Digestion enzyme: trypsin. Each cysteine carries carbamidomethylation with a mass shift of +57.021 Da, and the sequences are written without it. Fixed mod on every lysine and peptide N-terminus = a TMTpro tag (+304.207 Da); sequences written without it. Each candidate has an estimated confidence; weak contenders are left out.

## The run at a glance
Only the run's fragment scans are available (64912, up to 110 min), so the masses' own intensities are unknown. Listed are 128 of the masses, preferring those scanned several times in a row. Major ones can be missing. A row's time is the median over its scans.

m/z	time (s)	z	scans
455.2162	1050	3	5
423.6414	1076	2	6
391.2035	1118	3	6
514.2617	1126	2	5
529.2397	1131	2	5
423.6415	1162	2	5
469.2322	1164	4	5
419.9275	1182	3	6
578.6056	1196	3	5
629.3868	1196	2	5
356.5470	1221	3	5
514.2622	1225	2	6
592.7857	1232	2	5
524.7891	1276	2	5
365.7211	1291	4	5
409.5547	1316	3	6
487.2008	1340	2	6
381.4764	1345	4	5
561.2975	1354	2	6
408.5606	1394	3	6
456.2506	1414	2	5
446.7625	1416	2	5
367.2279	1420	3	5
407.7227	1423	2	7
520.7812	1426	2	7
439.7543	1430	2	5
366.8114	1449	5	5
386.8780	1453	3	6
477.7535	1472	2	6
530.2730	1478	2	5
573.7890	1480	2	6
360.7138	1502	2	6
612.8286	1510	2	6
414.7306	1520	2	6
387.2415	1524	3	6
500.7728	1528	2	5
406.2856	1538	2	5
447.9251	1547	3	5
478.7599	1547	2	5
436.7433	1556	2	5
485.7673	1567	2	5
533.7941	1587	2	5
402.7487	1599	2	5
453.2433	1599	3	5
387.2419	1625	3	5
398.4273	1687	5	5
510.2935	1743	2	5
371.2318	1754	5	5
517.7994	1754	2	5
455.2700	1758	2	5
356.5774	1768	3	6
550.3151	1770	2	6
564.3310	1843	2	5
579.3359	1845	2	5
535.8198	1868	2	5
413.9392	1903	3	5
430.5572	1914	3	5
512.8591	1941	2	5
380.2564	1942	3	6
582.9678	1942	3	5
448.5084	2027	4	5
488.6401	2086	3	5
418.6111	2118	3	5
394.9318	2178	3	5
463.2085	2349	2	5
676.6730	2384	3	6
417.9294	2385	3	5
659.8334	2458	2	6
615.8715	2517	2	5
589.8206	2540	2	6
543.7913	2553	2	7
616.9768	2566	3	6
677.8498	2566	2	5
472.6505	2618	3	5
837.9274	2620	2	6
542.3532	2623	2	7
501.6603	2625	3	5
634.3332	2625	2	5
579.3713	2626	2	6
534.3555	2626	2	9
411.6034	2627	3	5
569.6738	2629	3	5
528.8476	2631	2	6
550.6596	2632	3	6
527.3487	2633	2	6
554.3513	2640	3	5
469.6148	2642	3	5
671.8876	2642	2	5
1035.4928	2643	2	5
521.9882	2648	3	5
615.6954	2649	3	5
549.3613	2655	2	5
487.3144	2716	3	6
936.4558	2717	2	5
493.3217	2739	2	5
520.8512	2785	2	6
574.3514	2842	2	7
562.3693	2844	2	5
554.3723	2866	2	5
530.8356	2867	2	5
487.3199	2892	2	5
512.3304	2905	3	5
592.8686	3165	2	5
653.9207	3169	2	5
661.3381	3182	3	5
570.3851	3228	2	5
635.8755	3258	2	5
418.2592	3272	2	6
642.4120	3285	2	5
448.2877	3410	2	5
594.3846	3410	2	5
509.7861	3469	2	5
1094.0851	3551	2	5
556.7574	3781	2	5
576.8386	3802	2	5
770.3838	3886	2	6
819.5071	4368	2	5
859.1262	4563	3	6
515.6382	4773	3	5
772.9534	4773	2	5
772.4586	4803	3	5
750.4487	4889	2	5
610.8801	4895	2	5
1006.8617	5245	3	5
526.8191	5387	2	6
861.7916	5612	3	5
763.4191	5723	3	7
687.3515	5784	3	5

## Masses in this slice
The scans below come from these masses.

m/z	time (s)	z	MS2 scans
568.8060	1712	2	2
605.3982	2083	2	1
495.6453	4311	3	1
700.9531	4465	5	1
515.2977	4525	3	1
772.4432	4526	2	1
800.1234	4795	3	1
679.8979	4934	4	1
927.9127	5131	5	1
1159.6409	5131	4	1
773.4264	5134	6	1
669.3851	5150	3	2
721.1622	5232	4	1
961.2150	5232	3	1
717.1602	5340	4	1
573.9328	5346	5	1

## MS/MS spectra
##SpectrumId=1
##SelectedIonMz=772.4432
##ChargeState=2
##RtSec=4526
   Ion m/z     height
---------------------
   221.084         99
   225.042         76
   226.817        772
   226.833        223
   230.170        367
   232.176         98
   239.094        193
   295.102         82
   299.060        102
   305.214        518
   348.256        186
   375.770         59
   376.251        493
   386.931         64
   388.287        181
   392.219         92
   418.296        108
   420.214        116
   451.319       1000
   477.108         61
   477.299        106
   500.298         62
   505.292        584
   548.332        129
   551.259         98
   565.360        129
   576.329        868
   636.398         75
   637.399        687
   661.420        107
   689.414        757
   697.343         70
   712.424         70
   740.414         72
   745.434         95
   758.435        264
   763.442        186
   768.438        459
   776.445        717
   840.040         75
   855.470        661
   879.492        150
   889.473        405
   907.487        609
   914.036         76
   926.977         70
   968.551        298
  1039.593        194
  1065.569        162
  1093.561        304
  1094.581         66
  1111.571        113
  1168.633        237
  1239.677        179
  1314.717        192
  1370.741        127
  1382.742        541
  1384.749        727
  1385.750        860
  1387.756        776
Fragment matches: [(451.32, "y1"), (637.40, "y2"), (768.44, "y3"), (855.47, "y4"), (968.55, "y5"), (1039.59, "y6"), (1168.63, "y7"), (376.25, "b1"), (505.29, "b2"), (576.33, "b3"), (689.41, "b4"), (776.45, "b5"), (907.49, "b6"), (1093.56, "b7"), (758.44, "b5-H2O"), (889.47, "b6-H2O"), (348.26, "a1"), (477.30, "a2"), (548.33, "a3"), (661.42, "a4"), (879.49, "a6"), (1065.57, "a7"), (763.44, "parent-H2O^2"), (305.21, "whole tag")]
Top candidate: AEALSMWK
Probability correct: 99%
Could also be: none

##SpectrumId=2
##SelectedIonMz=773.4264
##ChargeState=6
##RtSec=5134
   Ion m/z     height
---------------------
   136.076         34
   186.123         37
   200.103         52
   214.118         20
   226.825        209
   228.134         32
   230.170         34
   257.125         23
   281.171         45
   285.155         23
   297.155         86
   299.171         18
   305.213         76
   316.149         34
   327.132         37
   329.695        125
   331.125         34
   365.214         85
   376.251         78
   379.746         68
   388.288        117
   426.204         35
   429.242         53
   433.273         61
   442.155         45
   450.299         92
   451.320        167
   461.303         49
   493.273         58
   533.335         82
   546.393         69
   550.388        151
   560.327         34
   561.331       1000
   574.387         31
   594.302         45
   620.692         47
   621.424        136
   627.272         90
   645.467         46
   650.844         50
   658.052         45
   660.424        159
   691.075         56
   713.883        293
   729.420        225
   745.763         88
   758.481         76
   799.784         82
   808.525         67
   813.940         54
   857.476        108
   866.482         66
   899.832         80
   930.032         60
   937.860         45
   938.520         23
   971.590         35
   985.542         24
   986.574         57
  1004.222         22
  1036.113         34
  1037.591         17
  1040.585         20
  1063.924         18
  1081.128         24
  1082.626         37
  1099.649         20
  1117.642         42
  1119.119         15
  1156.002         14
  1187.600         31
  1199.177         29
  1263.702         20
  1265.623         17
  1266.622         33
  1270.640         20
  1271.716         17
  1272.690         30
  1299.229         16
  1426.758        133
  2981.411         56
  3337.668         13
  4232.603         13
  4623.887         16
Fragment matches: [(451.32, "y1"), (550.39, "y2"), (621.42, "y3"), (758.48, "y4"), (379.75, "y4^2"), (1426.76, "y11"), (713.88, "y11^2"), (930.03, "y12^2"), (986.57, "y13^2"), (658.05, "y13^3"), (1036.11, "y14^2"), (691.08, "y14^3"), (1117.64, "y15^2"), (1199.18, "y16^2"), (799.78, "y16^3"), (899.83, "y19^3"), (376.25, "b1"), (433.27, "b2"), (561.33, "b3"), (729.42, "b5"), (857.48, "b6"), (985.54, "b7"), (1187.60, "b9"), (533.34, "a3"), (186.12, "NV-CO internal"), (200.10, "AQ internal"), (214.12, "NV internal"), (228.13, "IN internal"), (257.13, "QQ internal"), (285.16, "NVA internal"), (297.16, "QPA internal"), (299.17, "VAQ internal"), (316.15, "SDL internal"), (327.13, "YY internal"), (331.13, "QSD internal"), (426.20, "YYV internal"), (546.39, "LK internal"), (627.27, "PAQQSD internal"), (808.53, "YVLK internal"), (136.08, "immonium Y"), (305.21, "whole tag")]
Top candidate: AGQPAQQSDLINVAQLTAQYYVLKPEAGNAEHAVK
Probability correct: 99%
Could also be: none

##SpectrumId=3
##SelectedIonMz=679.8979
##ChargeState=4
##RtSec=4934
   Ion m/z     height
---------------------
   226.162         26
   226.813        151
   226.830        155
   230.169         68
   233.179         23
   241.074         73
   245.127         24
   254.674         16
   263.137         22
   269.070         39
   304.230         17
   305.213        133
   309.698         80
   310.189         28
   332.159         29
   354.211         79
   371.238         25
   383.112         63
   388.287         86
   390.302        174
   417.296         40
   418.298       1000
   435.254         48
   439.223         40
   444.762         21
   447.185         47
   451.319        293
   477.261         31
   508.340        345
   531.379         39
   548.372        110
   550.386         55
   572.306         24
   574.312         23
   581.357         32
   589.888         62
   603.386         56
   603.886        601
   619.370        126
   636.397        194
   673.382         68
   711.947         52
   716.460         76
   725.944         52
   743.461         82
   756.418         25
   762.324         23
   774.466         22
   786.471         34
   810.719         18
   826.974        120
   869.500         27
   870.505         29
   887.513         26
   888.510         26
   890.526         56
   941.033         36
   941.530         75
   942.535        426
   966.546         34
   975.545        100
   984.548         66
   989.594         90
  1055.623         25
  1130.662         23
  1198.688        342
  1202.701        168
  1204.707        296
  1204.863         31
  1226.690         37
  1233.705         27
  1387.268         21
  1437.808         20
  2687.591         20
Fragment matches: [(451.32, "y1"), (226.16, "y1^2"), (508.34, "y2"), (254.67, "y2^2"), (636.40, "y3"), (418.30, "b1"), (531.38, "b2"), (774.47, "b4"), (603.89, "b5^2"), (725.94, "b7^2"), (826.97, "b9^2"), (941.03, "b11^2"), (984.55, "b12^2"), (619.37, "y3-NH3"), (310.19, "y3-NH3^2"), (975.55, "b12-H2O^2"), (390.30, "a1"), (245.13, "PF internal"), (332.16, "PFS internal"), (447.19, "PFSD internal"), (305.21, "whole tag"), (941.53, "b11^2 iso1")]
Top candidate: LLNEKPFSDLDSIQGK
Probability correct: 99%
Could also be: none
Probable co-eluting peptide: LPVEFVPVR, charge 2, m/z 680.42; its peaks: y3 371.24, b4 743.46, b5 890.53, y8 942.54, b6 989.59

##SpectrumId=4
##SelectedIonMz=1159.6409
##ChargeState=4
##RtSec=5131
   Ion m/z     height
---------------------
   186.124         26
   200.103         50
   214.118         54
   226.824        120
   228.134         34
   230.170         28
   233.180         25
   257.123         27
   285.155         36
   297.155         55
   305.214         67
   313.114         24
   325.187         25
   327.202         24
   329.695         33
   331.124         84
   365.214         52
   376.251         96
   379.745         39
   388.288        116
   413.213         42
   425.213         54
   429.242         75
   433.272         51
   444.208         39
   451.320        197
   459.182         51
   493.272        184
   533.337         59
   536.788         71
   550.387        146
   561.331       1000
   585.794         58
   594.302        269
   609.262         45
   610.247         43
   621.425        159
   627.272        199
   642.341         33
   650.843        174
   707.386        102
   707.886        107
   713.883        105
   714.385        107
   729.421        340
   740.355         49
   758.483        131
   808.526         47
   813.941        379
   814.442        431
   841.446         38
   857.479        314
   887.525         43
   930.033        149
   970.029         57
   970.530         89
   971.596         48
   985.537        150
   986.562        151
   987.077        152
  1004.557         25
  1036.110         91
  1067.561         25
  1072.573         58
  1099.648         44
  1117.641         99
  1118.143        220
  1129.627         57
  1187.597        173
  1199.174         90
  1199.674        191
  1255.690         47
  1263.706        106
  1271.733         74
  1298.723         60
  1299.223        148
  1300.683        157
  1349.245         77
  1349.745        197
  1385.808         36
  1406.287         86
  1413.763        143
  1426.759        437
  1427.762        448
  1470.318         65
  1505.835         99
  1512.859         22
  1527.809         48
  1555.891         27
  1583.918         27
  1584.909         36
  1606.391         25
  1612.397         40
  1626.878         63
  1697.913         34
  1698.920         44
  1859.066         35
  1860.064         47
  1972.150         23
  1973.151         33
The same neutral mass as scan 2, in a different charge state and at about the same time. Shared peaks include that scan's y4, y4^2, y11, y11^2, y12^2, y14^2, y15^2 and y16^2.
Fragment matches: [(451.32, "y1"), (550.39, "y2"), (621.43, "y3"), (758.48, "y4"), (379.75, "y4^2"), (887.53, "y5"), (1129.63, "y8"), (1426.76, "y11"), (713.88, "y11^2"), (1859.07, "y12"), (930.03, "y12^2"), (1972.15, "y13"), (1036.11, "y14^2"), (1117.64, "y15^2"), (1199.17, "y16^2"), (1298.72, "y18^2"), (1349.25, "y19^2"), (376.25, "b1"), (433.27, "b2"), (561.33, "b3"), (729.42, "b5"), (857.48, "b6"), (985.54, "b7"), (1072.57, "b8"), (1187.60, "b9"), (1300.68, "b10"), (1413.76, "b11"), (1527.81, "b12"), (1626.88, "b13"), (1697.91, "b14"), (533.34, "a3"), (186.12, "NV-CO internal"), (200.10, "AQ internal"), (214.12, "NV internal"), (228.13, "IN internal"), (257.12, "QQ internal"), (285.16, "NVA internal"), (297.16, "QPA internal"), (313.11, "QSD-H2O internal"), (327.20, "INV internal"), (331.12, "QSD internal"), (413.21, "NVAQ internal"), (425.21, "QPAQ internal"), (444.21, "QSDL internal"), (459.18, "QQSD internal"), (627.27, "PAQQSD internal"), (808.53, "YVLK internal"), (305.21, "whole tag"), (714.39, "y11^2 iso1"), (1118.14, "y15^2 iso1"), (1199.67, "y16^2 iso1"), (1299.22, "y18^2 iso1"), (1349.75, "y19^2 iso1"), (1427.76, "y11 iso1"), (1698.92, "b14 iso1"), (1860.06, "y12 iso1"), (1973.15, "y13 iso1")]
Top candidate: AGQPAQQSDLINVAQLTAQYYVLKPEAGNAEHAVK
Probability correct: 99%
Could also be: none

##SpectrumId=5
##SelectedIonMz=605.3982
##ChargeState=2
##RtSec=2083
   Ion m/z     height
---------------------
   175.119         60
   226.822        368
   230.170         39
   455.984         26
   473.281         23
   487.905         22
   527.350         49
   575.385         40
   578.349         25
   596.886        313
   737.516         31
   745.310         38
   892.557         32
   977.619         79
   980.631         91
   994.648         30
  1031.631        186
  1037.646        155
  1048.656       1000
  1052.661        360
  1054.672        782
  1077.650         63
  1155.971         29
Fragment matches: none
Top candidate: unknown

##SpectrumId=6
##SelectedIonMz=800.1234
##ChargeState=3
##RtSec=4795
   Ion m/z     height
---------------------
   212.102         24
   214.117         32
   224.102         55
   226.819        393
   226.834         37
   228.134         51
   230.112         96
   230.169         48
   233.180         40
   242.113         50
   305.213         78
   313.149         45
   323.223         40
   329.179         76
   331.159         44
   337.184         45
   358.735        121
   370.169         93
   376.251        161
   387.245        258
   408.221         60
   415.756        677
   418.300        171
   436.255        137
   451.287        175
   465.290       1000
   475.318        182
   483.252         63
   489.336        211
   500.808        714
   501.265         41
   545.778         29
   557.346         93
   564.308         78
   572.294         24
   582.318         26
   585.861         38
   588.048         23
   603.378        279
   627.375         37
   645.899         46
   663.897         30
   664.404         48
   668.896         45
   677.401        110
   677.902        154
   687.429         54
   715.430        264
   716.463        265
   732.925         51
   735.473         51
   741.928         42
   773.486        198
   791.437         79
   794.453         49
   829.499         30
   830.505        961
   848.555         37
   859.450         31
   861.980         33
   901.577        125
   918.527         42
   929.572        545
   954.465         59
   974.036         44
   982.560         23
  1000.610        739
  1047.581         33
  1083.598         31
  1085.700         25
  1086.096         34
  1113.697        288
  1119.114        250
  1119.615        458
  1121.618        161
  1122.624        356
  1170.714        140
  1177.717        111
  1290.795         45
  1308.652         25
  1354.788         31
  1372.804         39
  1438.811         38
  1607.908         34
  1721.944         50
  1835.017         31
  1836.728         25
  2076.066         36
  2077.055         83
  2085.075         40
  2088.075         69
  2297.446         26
Fragment matches: [(735.47, "y3"), (848.56, "y4"), (1177.72, "y7"), (1290.80, "y8"), (645.90, "y8^2"), (1607.91, "y11"), (1721.94, "y12"), (1835.02, "y13"), (436.26, "b1"), (564.31, "b2"), (677.40, "b3"), (791.44, "b4"), (1308.65, "b9"), (794.45, "parent-NH3^3"), (305.21, "whole tag")]
Top candidate: MQLNSTEISELIKQR
Probability correct: 90%
Could also be: none

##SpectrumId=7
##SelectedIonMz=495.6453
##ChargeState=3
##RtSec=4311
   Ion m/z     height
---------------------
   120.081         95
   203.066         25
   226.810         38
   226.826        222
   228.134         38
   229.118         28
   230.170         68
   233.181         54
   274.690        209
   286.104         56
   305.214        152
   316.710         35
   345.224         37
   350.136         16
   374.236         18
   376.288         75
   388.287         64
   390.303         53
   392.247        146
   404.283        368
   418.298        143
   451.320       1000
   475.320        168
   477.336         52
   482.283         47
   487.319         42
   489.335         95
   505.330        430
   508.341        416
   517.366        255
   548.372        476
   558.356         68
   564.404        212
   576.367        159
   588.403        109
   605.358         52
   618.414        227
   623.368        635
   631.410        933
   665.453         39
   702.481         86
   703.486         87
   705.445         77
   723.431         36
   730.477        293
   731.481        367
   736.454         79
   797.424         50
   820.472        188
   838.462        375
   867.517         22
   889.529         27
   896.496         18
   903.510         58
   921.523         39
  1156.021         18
Fragment matches: [(451.32, "y1"), (564.40, "y2"), (665.45, "y3"), (867.52, "y5"), (392.25, "b1"), (505.33, "b2"), (618.41, "b3"), (705.45, "b4"), (820.47, "b5"), (921.52, "b6"), (482.28, "y6-NH3^2"), (487.32, "b2-H2O"), (903.51, "b6-H2O"), (477.34, "a2"), (305.21, "whole tag")]
Top candidate: SLLSDTLK
Probability correct: 99%
Could also be: none
Probable co-eluting peptide: IGIVSDIHIGR, charge 3, m/z 495.30; its peaks: y3 345.22, b2 475.32, b3 588.40, y7 797.42, b6 889.53, y8 896.50

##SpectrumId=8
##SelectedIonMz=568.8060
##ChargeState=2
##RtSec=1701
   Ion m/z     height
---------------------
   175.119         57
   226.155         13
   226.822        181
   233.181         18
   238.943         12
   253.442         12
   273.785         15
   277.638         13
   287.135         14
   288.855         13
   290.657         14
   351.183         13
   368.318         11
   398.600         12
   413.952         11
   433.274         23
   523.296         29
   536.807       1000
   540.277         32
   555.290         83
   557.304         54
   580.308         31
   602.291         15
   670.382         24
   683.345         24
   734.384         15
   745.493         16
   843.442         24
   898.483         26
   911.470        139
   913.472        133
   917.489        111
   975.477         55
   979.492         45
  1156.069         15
Fragment matches: [(175.12, "y1"), (557.30, "y5"), (433.27, "b2"), (580.31, "b3"), (734.38, "b5"), (287.14, "y2-NH3"), (540.28, "y5-NH3"), (670.38, "b5-CH4SO"), (536.81, "parent-CH4SO^2")]
Top candidate: GAM[Oxidation]PGVER
Probability correct: 90%
Could also be: none

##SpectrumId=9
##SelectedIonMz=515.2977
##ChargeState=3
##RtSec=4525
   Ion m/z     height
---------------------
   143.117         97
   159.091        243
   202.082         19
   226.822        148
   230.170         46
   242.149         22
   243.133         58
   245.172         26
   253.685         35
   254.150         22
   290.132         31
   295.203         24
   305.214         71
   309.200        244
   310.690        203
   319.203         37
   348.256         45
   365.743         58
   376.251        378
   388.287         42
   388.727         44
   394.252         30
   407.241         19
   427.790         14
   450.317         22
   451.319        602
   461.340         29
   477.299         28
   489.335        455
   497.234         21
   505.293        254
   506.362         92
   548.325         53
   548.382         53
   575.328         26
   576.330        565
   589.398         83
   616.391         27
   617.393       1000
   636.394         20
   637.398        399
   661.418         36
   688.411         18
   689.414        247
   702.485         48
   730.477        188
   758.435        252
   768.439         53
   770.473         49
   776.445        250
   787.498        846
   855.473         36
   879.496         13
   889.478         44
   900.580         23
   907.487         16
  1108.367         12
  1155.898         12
The same neutral mass as scan 1, in a different charge state and at about the same time. Recurring here: that scan's b3, b4, b5, b6, y1, y2, y3 and y4.
Fragment matches: [(451.32, "y1"), (637.40, "y2"), (319.20, "y2^2"), (768.44, "y3"), (855.47, "y4"), (376.25, "b1"), (505.29, "b2"), (576.33, "b3"), (689.41, "b4"), (776.45, "b5"), (907.49, "b6"), (310.69, "y2-NH3^2"), (758.44, "b5-H2O"), (889.48, "b6-H2O"), (348.26, "a1"), (477.30, "a2"), (661.42, "a4"), (879.50, "a6"), (159.09, "immonium W"), (305.21, "whole tag")]
Top candidate: AEALSMWK
Probability correct: 99%
Could also be: none

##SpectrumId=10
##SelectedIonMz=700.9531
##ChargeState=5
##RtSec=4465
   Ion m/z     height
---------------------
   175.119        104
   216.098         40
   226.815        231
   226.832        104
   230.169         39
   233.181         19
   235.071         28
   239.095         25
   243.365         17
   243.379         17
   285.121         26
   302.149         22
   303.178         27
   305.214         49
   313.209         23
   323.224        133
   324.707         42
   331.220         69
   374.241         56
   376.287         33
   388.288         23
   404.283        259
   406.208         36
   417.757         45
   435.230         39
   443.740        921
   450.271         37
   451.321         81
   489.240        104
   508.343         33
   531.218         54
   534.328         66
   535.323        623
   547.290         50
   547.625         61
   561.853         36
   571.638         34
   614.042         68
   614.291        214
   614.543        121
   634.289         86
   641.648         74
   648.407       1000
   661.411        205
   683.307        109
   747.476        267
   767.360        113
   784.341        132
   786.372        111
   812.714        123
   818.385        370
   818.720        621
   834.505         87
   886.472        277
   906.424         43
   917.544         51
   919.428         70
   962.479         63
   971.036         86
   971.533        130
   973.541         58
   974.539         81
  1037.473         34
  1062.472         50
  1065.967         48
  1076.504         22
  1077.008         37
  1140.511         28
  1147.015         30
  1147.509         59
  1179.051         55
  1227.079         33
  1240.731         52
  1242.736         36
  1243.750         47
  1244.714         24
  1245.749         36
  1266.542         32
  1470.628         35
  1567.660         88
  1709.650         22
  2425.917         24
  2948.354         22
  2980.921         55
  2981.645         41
Fragment matches: [(175.12, "y1"), (303.18, "y2"), (404.28, "b1"), (535.32, "b2"), (648.41, "b3"), (747.48, "b4"), (834.51, "b5"), (1065.97, "y17-NH3^2"), (917.54, "b6-H2O"), (376.29, "a1"), (302.15, "PGF internal"), (531.22, "PGFND internal"), (305.21, "whole tag")]
Top candidate: VMLVSTNPGFNDM[Oxidation]HDSFDPISEERRQR via the M+3 peak
Probability correct: 40%
Could also be: VMLVSTNP[Oxidation]GFNDMHDSFDPISEERRQR via the M+3 peak (35%); none of these (25%)
Same sequence; the site is what is uncertain.

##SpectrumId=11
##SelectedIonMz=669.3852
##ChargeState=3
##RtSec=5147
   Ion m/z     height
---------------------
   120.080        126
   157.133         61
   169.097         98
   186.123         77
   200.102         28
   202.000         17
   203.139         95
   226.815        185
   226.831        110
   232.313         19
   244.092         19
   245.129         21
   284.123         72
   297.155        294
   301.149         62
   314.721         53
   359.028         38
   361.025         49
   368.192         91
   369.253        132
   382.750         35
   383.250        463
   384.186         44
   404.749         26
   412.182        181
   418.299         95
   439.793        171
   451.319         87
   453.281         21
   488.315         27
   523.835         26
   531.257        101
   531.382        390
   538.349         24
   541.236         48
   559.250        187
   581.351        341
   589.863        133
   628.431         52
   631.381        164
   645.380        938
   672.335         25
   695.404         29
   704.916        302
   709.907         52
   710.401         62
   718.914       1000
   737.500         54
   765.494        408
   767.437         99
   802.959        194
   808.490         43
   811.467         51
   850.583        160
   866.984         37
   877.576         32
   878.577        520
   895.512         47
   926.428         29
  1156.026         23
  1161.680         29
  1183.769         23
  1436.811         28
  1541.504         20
Fragment matches: [(203.14, "y2"), (418.30, "b1"), (531.38, "b2"), (628.43, "b3"), (765.49, "b4"), (383.25, "b4^2"), (878.58, "b5"), (439.79, "b5^2"), (488.32, "b6^2"), (523.84, "b7^2"), (1161.68, "b8"), (581.35, "b8^2"), (645.38, "b9^2"), (1436.81, "b10"), (718.91, "b10^2"), (767.44, "b11^2"), (802.96, "b12^2"), (866.98, "b13^2"), (709.91, "b10-H2O^2"), (710.40, "b10-NH3^2"), (737.50, "a4"), (850.58, "a5"), (169.10, "PA internal"), (200.10, "AQ internal"), (244.09, "DQ internal"), (245.13, "FP internal"), (284.12, "PAD internal"), (297.16, "PAQ internal"), (368.19, "PAQA internal"), (412.18, "PADQ internal"), (559.25, "PADQF internal"), (120.08, "immonium F")]
Top candidate: LLPHIPADQFPAQALA
Probability correct: 99%
Could also be: none

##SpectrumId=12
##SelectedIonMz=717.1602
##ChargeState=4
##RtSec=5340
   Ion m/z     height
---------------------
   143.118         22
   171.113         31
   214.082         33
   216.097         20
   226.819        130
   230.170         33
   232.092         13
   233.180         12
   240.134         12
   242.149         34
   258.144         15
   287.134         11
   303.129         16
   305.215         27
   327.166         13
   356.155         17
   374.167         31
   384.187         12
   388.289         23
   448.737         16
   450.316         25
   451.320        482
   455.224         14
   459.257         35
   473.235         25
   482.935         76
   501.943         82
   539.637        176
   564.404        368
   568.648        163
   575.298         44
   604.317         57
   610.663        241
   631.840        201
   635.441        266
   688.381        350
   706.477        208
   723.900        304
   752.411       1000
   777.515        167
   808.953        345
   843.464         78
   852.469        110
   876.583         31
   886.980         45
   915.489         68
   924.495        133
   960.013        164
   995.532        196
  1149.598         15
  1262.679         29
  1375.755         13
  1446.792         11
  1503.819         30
Fragment matches: [(451.32, "y1"), (564.40, "y2"), (635.44, "y3"), (706.48, "y4"), (777.52, "y5"), (876.58, "y6"), (1149.60, "b7"), (575.30, "b7^2"), (1262.68, "b8"), (631.84, "b8^2"), (1375.76, "b9"), (688.38, "b9^2"), (1446.79, "b10"), (723.90, "b10^2"), (1503.82, "b11"), (752.41, "b11^2"), (808.95, "b12^2"), (852.47, "b13^2"), (924.50, "b15^2"), (960.01, "b16^2"), (995.53, "b17^2"), (843.46, "b13-H2O^2"), (886.98, "b14-H2O^2"), (915.49, "b15-H2O^2"), (143.12, "GI-CO internal"), (171.11, "GI internal"), (214.08, "SSG-H2O internal"), (216.10, "SGA internal"), (232.09, "SSG internal"), (240.13, "GIS-H2O internal"), (242.15, "LAG internal"), (258.14, "GIS internal"), (287.13, "SGAA internal"), (303.13, "SSGA internal"), (305.22, "whole tag")]
Top candidate: RLMEEEGILAGISSGAAVAAALK
Probability correct: 90%
Could also be: none

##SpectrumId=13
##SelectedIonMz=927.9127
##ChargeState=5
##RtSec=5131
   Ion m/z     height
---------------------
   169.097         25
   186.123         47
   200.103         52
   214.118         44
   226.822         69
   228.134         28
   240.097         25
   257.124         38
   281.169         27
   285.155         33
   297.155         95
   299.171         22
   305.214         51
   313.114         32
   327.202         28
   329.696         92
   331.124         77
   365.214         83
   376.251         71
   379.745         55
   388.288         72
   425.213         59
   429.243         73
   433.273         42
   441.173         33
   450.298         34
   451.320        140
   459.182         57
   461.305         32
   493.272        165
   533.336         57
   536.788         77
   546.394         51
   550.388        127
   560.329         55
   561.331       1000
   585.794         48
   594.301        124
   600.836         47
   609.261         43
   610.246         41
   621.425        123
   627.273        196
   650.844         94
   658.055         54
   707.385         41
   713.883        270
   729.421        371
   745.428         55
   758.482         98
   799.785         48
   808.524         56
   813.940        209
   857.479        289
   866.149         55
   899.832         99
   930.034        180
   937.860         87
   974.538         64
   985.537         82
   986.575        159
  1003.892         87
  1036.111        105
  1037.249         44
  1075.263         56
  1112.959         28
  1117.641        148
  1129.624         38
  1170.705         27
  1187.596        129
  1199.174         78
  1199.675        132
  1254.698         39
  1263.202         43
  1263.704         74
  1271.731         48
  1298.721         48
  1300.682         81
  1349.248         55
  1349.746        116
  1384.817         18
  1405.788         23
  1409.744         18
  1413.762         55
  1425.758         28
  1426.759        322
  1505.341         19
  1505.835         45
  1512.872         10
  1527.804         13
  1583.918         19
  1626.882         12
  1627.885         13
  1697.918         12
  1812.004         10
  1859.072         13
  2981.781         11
Same neutral mass as scan 4, in a different charge state and at about the same time. Shared peaks include scan 4's y11^2, y12, y12^2, y14^2, y15^2, y16^2, y18^2 and y19^2.
Fragment matches: [(451.32, "y1"), (550.39, "y2"), (621.43, "y3"), (758.48, "y4"), (379.75, "y4^2"), (1129.62, "y8"), (600.84, "y9^2"), (1426.76, "y11"), (713.88, "y11^2"), (1859.07, "y12"), (930.03, "y12^2"), (986.58, "y13^2"), (658.06, "y13^3"), (1036.11, "y14^2"), (1117.64, "y15^2"), (745.43, "y15^3"), (1199.17, "y16^2"), (799.79, "y16^3"), (1263.20, "y17^2"), (1298.72, "y18^2"), (866.15, "y18^3"), (1349.25, "y19^2"), (899.83, "y19^3"), (1405.79, "y20^2"), (1505.34, "y22^2"), (1003.89, "y22^3"), (376.25, "b1"), (433.27, "b2"), (561.33, "b3"), (729.42, "b5"), (857.48, "b6"), (985.54, "b7"), (1187.60, "b9"), (1300.68, "b10"), (1413.76, "b11"), (1527.80, "b12"), (1626.88, "b13"), (1697.92, "b14"), (1409.74, "y11-NH3"), (1254.70, "y17-NH3^2"), (533.34, "a3"), (169.10, "PA internal"), (186.12, "NV-CO internal"), (200.10, "AQ internal"), (214.12, "NV internal"), (228.13, "IN internal"), (257.12, "QQ internal"), (285.16, "NVA internal"), (297.16, "QPA internal"), (299.17, "VAQ internal"), (313.11, "QSD-H2O internal"), (327.20, "INV internal"), (331.12, "QSD internal"), (425.21, "QPAQ internal"), (459.18, "QQSD internal"), (546.39, "LK internal"), (627.27, "PAQQSD internal"), (808.52, "YVLK internal"), (305.21, "whole tag"), (1199.68, "y16^2 iso1"), (1263.70, "y17^2 iso1"), (1349.75, "y19^2 iso1"), (1505.84, "y22^2 iso1"), (1627.89, "b13 iso1")]
Top candidate: AGQPAQQSDLINVAQLTAQYYVLKPEAGNAEHAVK
Probability correct: 99%
Could also be: none

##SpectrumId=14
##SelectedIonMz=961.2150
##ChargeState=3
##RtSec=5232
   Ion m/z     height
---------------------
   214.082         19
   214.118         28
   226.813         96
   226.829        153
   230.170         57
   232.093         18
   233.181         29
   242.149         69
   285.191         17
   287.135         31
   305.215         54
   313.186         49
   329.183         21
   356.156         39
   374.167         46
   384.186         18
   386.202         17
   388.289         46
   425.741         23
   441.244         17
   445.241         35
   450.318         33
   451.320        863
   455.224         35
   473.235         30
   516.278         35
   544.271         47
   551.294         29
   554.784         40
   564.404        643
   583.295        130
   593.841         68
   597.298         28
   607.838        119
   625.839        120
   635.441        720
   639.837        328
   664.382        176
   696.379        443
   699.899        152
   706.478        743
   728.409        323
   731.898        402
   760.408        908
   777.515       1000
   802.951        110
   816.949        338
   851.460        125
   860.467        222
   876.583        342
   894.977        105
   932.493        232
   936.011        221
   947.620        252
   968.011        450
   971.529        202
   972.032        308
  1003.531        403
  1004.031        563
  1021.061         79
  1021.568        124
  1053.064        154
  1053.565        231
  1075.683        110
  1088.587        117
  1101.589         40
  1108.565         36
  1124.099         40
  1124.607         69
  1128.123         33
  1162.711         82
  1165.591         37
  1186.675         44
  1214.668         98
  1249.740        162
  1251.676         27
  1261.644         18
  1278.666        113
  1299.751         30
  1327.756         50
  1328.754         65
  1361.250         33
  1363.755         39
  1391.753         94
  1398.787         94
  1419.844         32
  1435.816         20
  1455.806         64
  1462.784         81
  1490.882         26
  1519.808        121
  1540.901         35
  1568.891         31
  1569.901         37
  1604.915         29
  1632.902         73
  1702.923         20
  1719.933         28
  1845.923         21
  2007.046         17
Against scan 12, the neutral mass is about 16.01 Da heavier. Shared peaks include scan 12's y1, y2, y3, y4, y5 and y6. Shifted by that mass, divided by the ion's charge: that scan's b7 to 1165.59, b7^2 to 583.30, b8 to 1278.67, b8^2 to 639.84, b9 to 1391.75.
Fragment matches: [(451.32, "y1"), (564.40, "y2"), (635.44, "y3"), (706.48, "y4"), (777.52, "y5"), (876.58, "y6"), (947.62, "y7"), (1075.68, "y9"), (1162.71, "y10"), (1249.74, "y11"), (1419.84, "y13"), (1490.88, "y14"), (425.74, "b4^2"), (1108.57, "b6"), (554.78, "b6^2"), (1165.59, "b7"), (583.30, "b7^2"), (1278.67, "b8"), (639.84, "b8^2"), (1391.75, "b9"), (696.38, "b9^2"), (1462.78, "b10"), (731.90, "b10^2"), (1519.81, "b11"), (760.41, "b11^2"), (1632.90, "b12"), (816.95, "b12^2"), (1719.93, "b13"), (860.47, "b13^2"), (932.49, "b15^2"), (968.01, "b16^2"), (1003.53, "b17^2"), (1053.06, "b18^2"), (1088.59, "b19^2"), (1124.10, "b20^2"), (1101.59, "b7-CH4SO"), (1214.67, "b8-CH4SO"), (1261.64, "b8-NH3"), (1327.76, "b9-CH4SO"), (1398.79, "b10-CH4SO"), (1455.81, "b11-CH4SO"), (1568.89, "b12-CH4SO"), (851.46, "b13-H2O^2"), (894.98, "b14-H2O^2"), (1363.76, "a9"), (214.08, "SSG-H2O internal"), (214.12, "AAA internal"), (232.09, "SSG internal"), (242.15, "LAG internal"), (287.14, "SGAA internal"), (313.19, "AAVA internal"), (329.18, "AGIS internal"), (305.22, "whole tag"), (1004.03, "b17^2 iso1"), (1053.57, "b18^2 iso1"), (1124.61, "b20^2 iso1"), (1328.75, "b9-CH4SO iso1"), (1569.90, "b12-CH4SO iso1")]
Top candidate: RLM[Oxidation]EEEGILAGISSGAAVAAALK
Probability correct: 99%
Could also be: none

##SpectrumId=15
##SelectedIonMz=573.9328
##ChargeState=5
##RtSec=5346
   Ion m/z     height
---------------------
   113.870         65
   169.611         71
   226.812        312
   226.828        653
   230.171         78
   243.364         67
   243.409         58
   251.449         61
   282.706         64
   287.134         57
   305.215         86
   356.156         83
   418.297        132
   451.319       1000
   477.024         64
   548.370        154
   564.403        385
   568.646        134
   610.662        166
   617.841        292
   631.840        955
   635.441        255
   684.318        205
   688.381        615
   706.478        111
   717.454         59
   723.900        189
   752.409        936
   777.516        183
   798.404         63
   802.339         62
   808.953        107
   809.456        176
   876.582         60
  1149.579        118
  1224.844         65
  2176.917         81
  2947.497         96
The same neutral mass as scan 12, at another charge and at about the same time. The peaks in common include scan 12's b11^2, b12^2, y1, y2, y3, y4, y5 and y6.
Fragment matches: [(451.32, "y1"), (564.40, "y2"), (282.71, "y2^2"), (635.44, "y3"), (706.48, "y4"), (777.52, "y5"), (876.58, "y6"), (1149.58, "b7"), (631.84, "b8^2"), (688.38, "b9^2"), (723.90, "b10^2"), (752.41, "b11^2"), (808.95, "b12^2"), (287.13, "SGAA internal"), (305.22, "whole tag"), (809.46, "b12^2 iso1")]
Top candidate: RLMEEEGILAGISSGAAVAAALK
Probability correct: 99%
Could also be: none

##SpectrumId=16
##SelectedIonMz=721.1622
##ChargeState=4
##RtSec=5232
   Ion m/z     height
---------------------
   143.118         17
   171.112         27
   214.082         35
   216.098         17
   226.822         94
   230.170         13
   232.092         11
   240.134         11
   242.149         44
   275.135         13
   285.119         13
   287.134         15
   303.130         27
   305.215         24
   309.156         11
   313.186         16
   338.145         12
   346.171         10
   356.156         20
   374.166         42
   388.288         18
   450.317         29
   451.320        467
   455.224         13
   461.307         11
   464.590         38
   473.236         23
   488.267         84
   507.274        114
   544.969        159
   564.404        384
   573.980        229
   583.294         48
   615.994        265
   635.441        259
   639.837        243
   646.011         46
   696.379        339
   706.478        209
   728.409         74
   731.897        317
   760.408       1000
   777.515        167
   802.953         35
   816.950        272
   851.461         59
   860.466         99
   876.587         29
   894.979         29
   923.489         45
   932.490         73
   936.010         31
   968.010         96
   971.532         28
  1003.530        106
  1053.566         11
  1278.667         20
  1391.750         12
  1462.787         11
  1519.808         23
The same neutral mass as scan 14, at another charge and at about the same time. Shared peaks include that scan's b16^2, b17^2, y1, y2, y3, y4, y5 and y6.
Fragment matches: [(451.32, "y1"), (564.40, "y2"), (635.44, "y3"), (706.48, "y4"), (777.52, "y5"), (876.59, "y6"), (583.29, "b7^2"), (1278.67, "b8"), (639.84, "b8^2"), (1391.75, "b9"), (696.38, "b9^2"), (1462.79, "b10"), (731.90, "b10^2"), (1519.81, "b11"), (760.41, "b11^2"), (816.95, "b12^2"), (860.47, "b13^2"), (932.49, "b15^2"), (968.01, "b16^2"), (1003.53, "b17^2"), (851.46, "b13-H2O^2"), (894.98, "b14-H2O^2"), (923.49, "b15-H2O^2"), (143.12, "GI-CO internal"), (171.11, "GI internal"), (214.08, "SSG-H2O internal"), (216.10, "SGA internal"), (232.09, "SSG internal"), (242.15, "LAG internal"), (287.13, "SGAA internal"), (303.13, "SSGA internal"), (313.19, "AAVA internal"), (305.22, "whole tag")]
Top candidate: RLM[Oxidation]EEEGILAGISSGAAVAAALK
Probability correct: 99%
Could also be: none

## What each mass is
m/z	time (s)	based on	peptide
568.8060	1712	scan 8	GAM[Oxidation]PGVER
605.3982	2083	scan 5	not assigned
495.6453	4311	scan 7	SLLSDTLK
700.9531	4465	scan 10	VMLVSTNPGFNDM[Oxidation]HDSFDPISEERRQR via the M+3 peak (only a guess)
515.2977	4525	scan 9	AEALSMWK
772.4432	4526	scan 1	AEALSMWK
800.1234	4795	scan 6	MQLNSTEISELIKQR
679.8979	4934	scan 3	LLNEKPFSDLDSIQGK
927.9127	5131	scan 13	AGQPAQQSDLINVAQLTAQYYVLKPEAGNAEHAVK
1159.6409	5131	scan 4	AGQPAQQSDLINVAQLTAQYYVLKPEAGNAEHAVK
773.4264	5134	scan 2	AGQPAQQSDLINVAQLTAQYYVLKPEAGNAEHAVK
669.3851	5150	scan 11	LLPHIPADQFPAQALA
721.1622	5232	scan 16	RLM[Oxidation]EEEGILAGISSGAAVAAALK
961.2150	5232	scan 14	RLM[Oxidation]EEEGILAGISSGAAVAAALK
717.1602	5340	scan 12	RLMEEEGILAGISSGAAVAAALK
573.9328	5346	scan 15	RLMEEEGILAGISSGAAVAAALK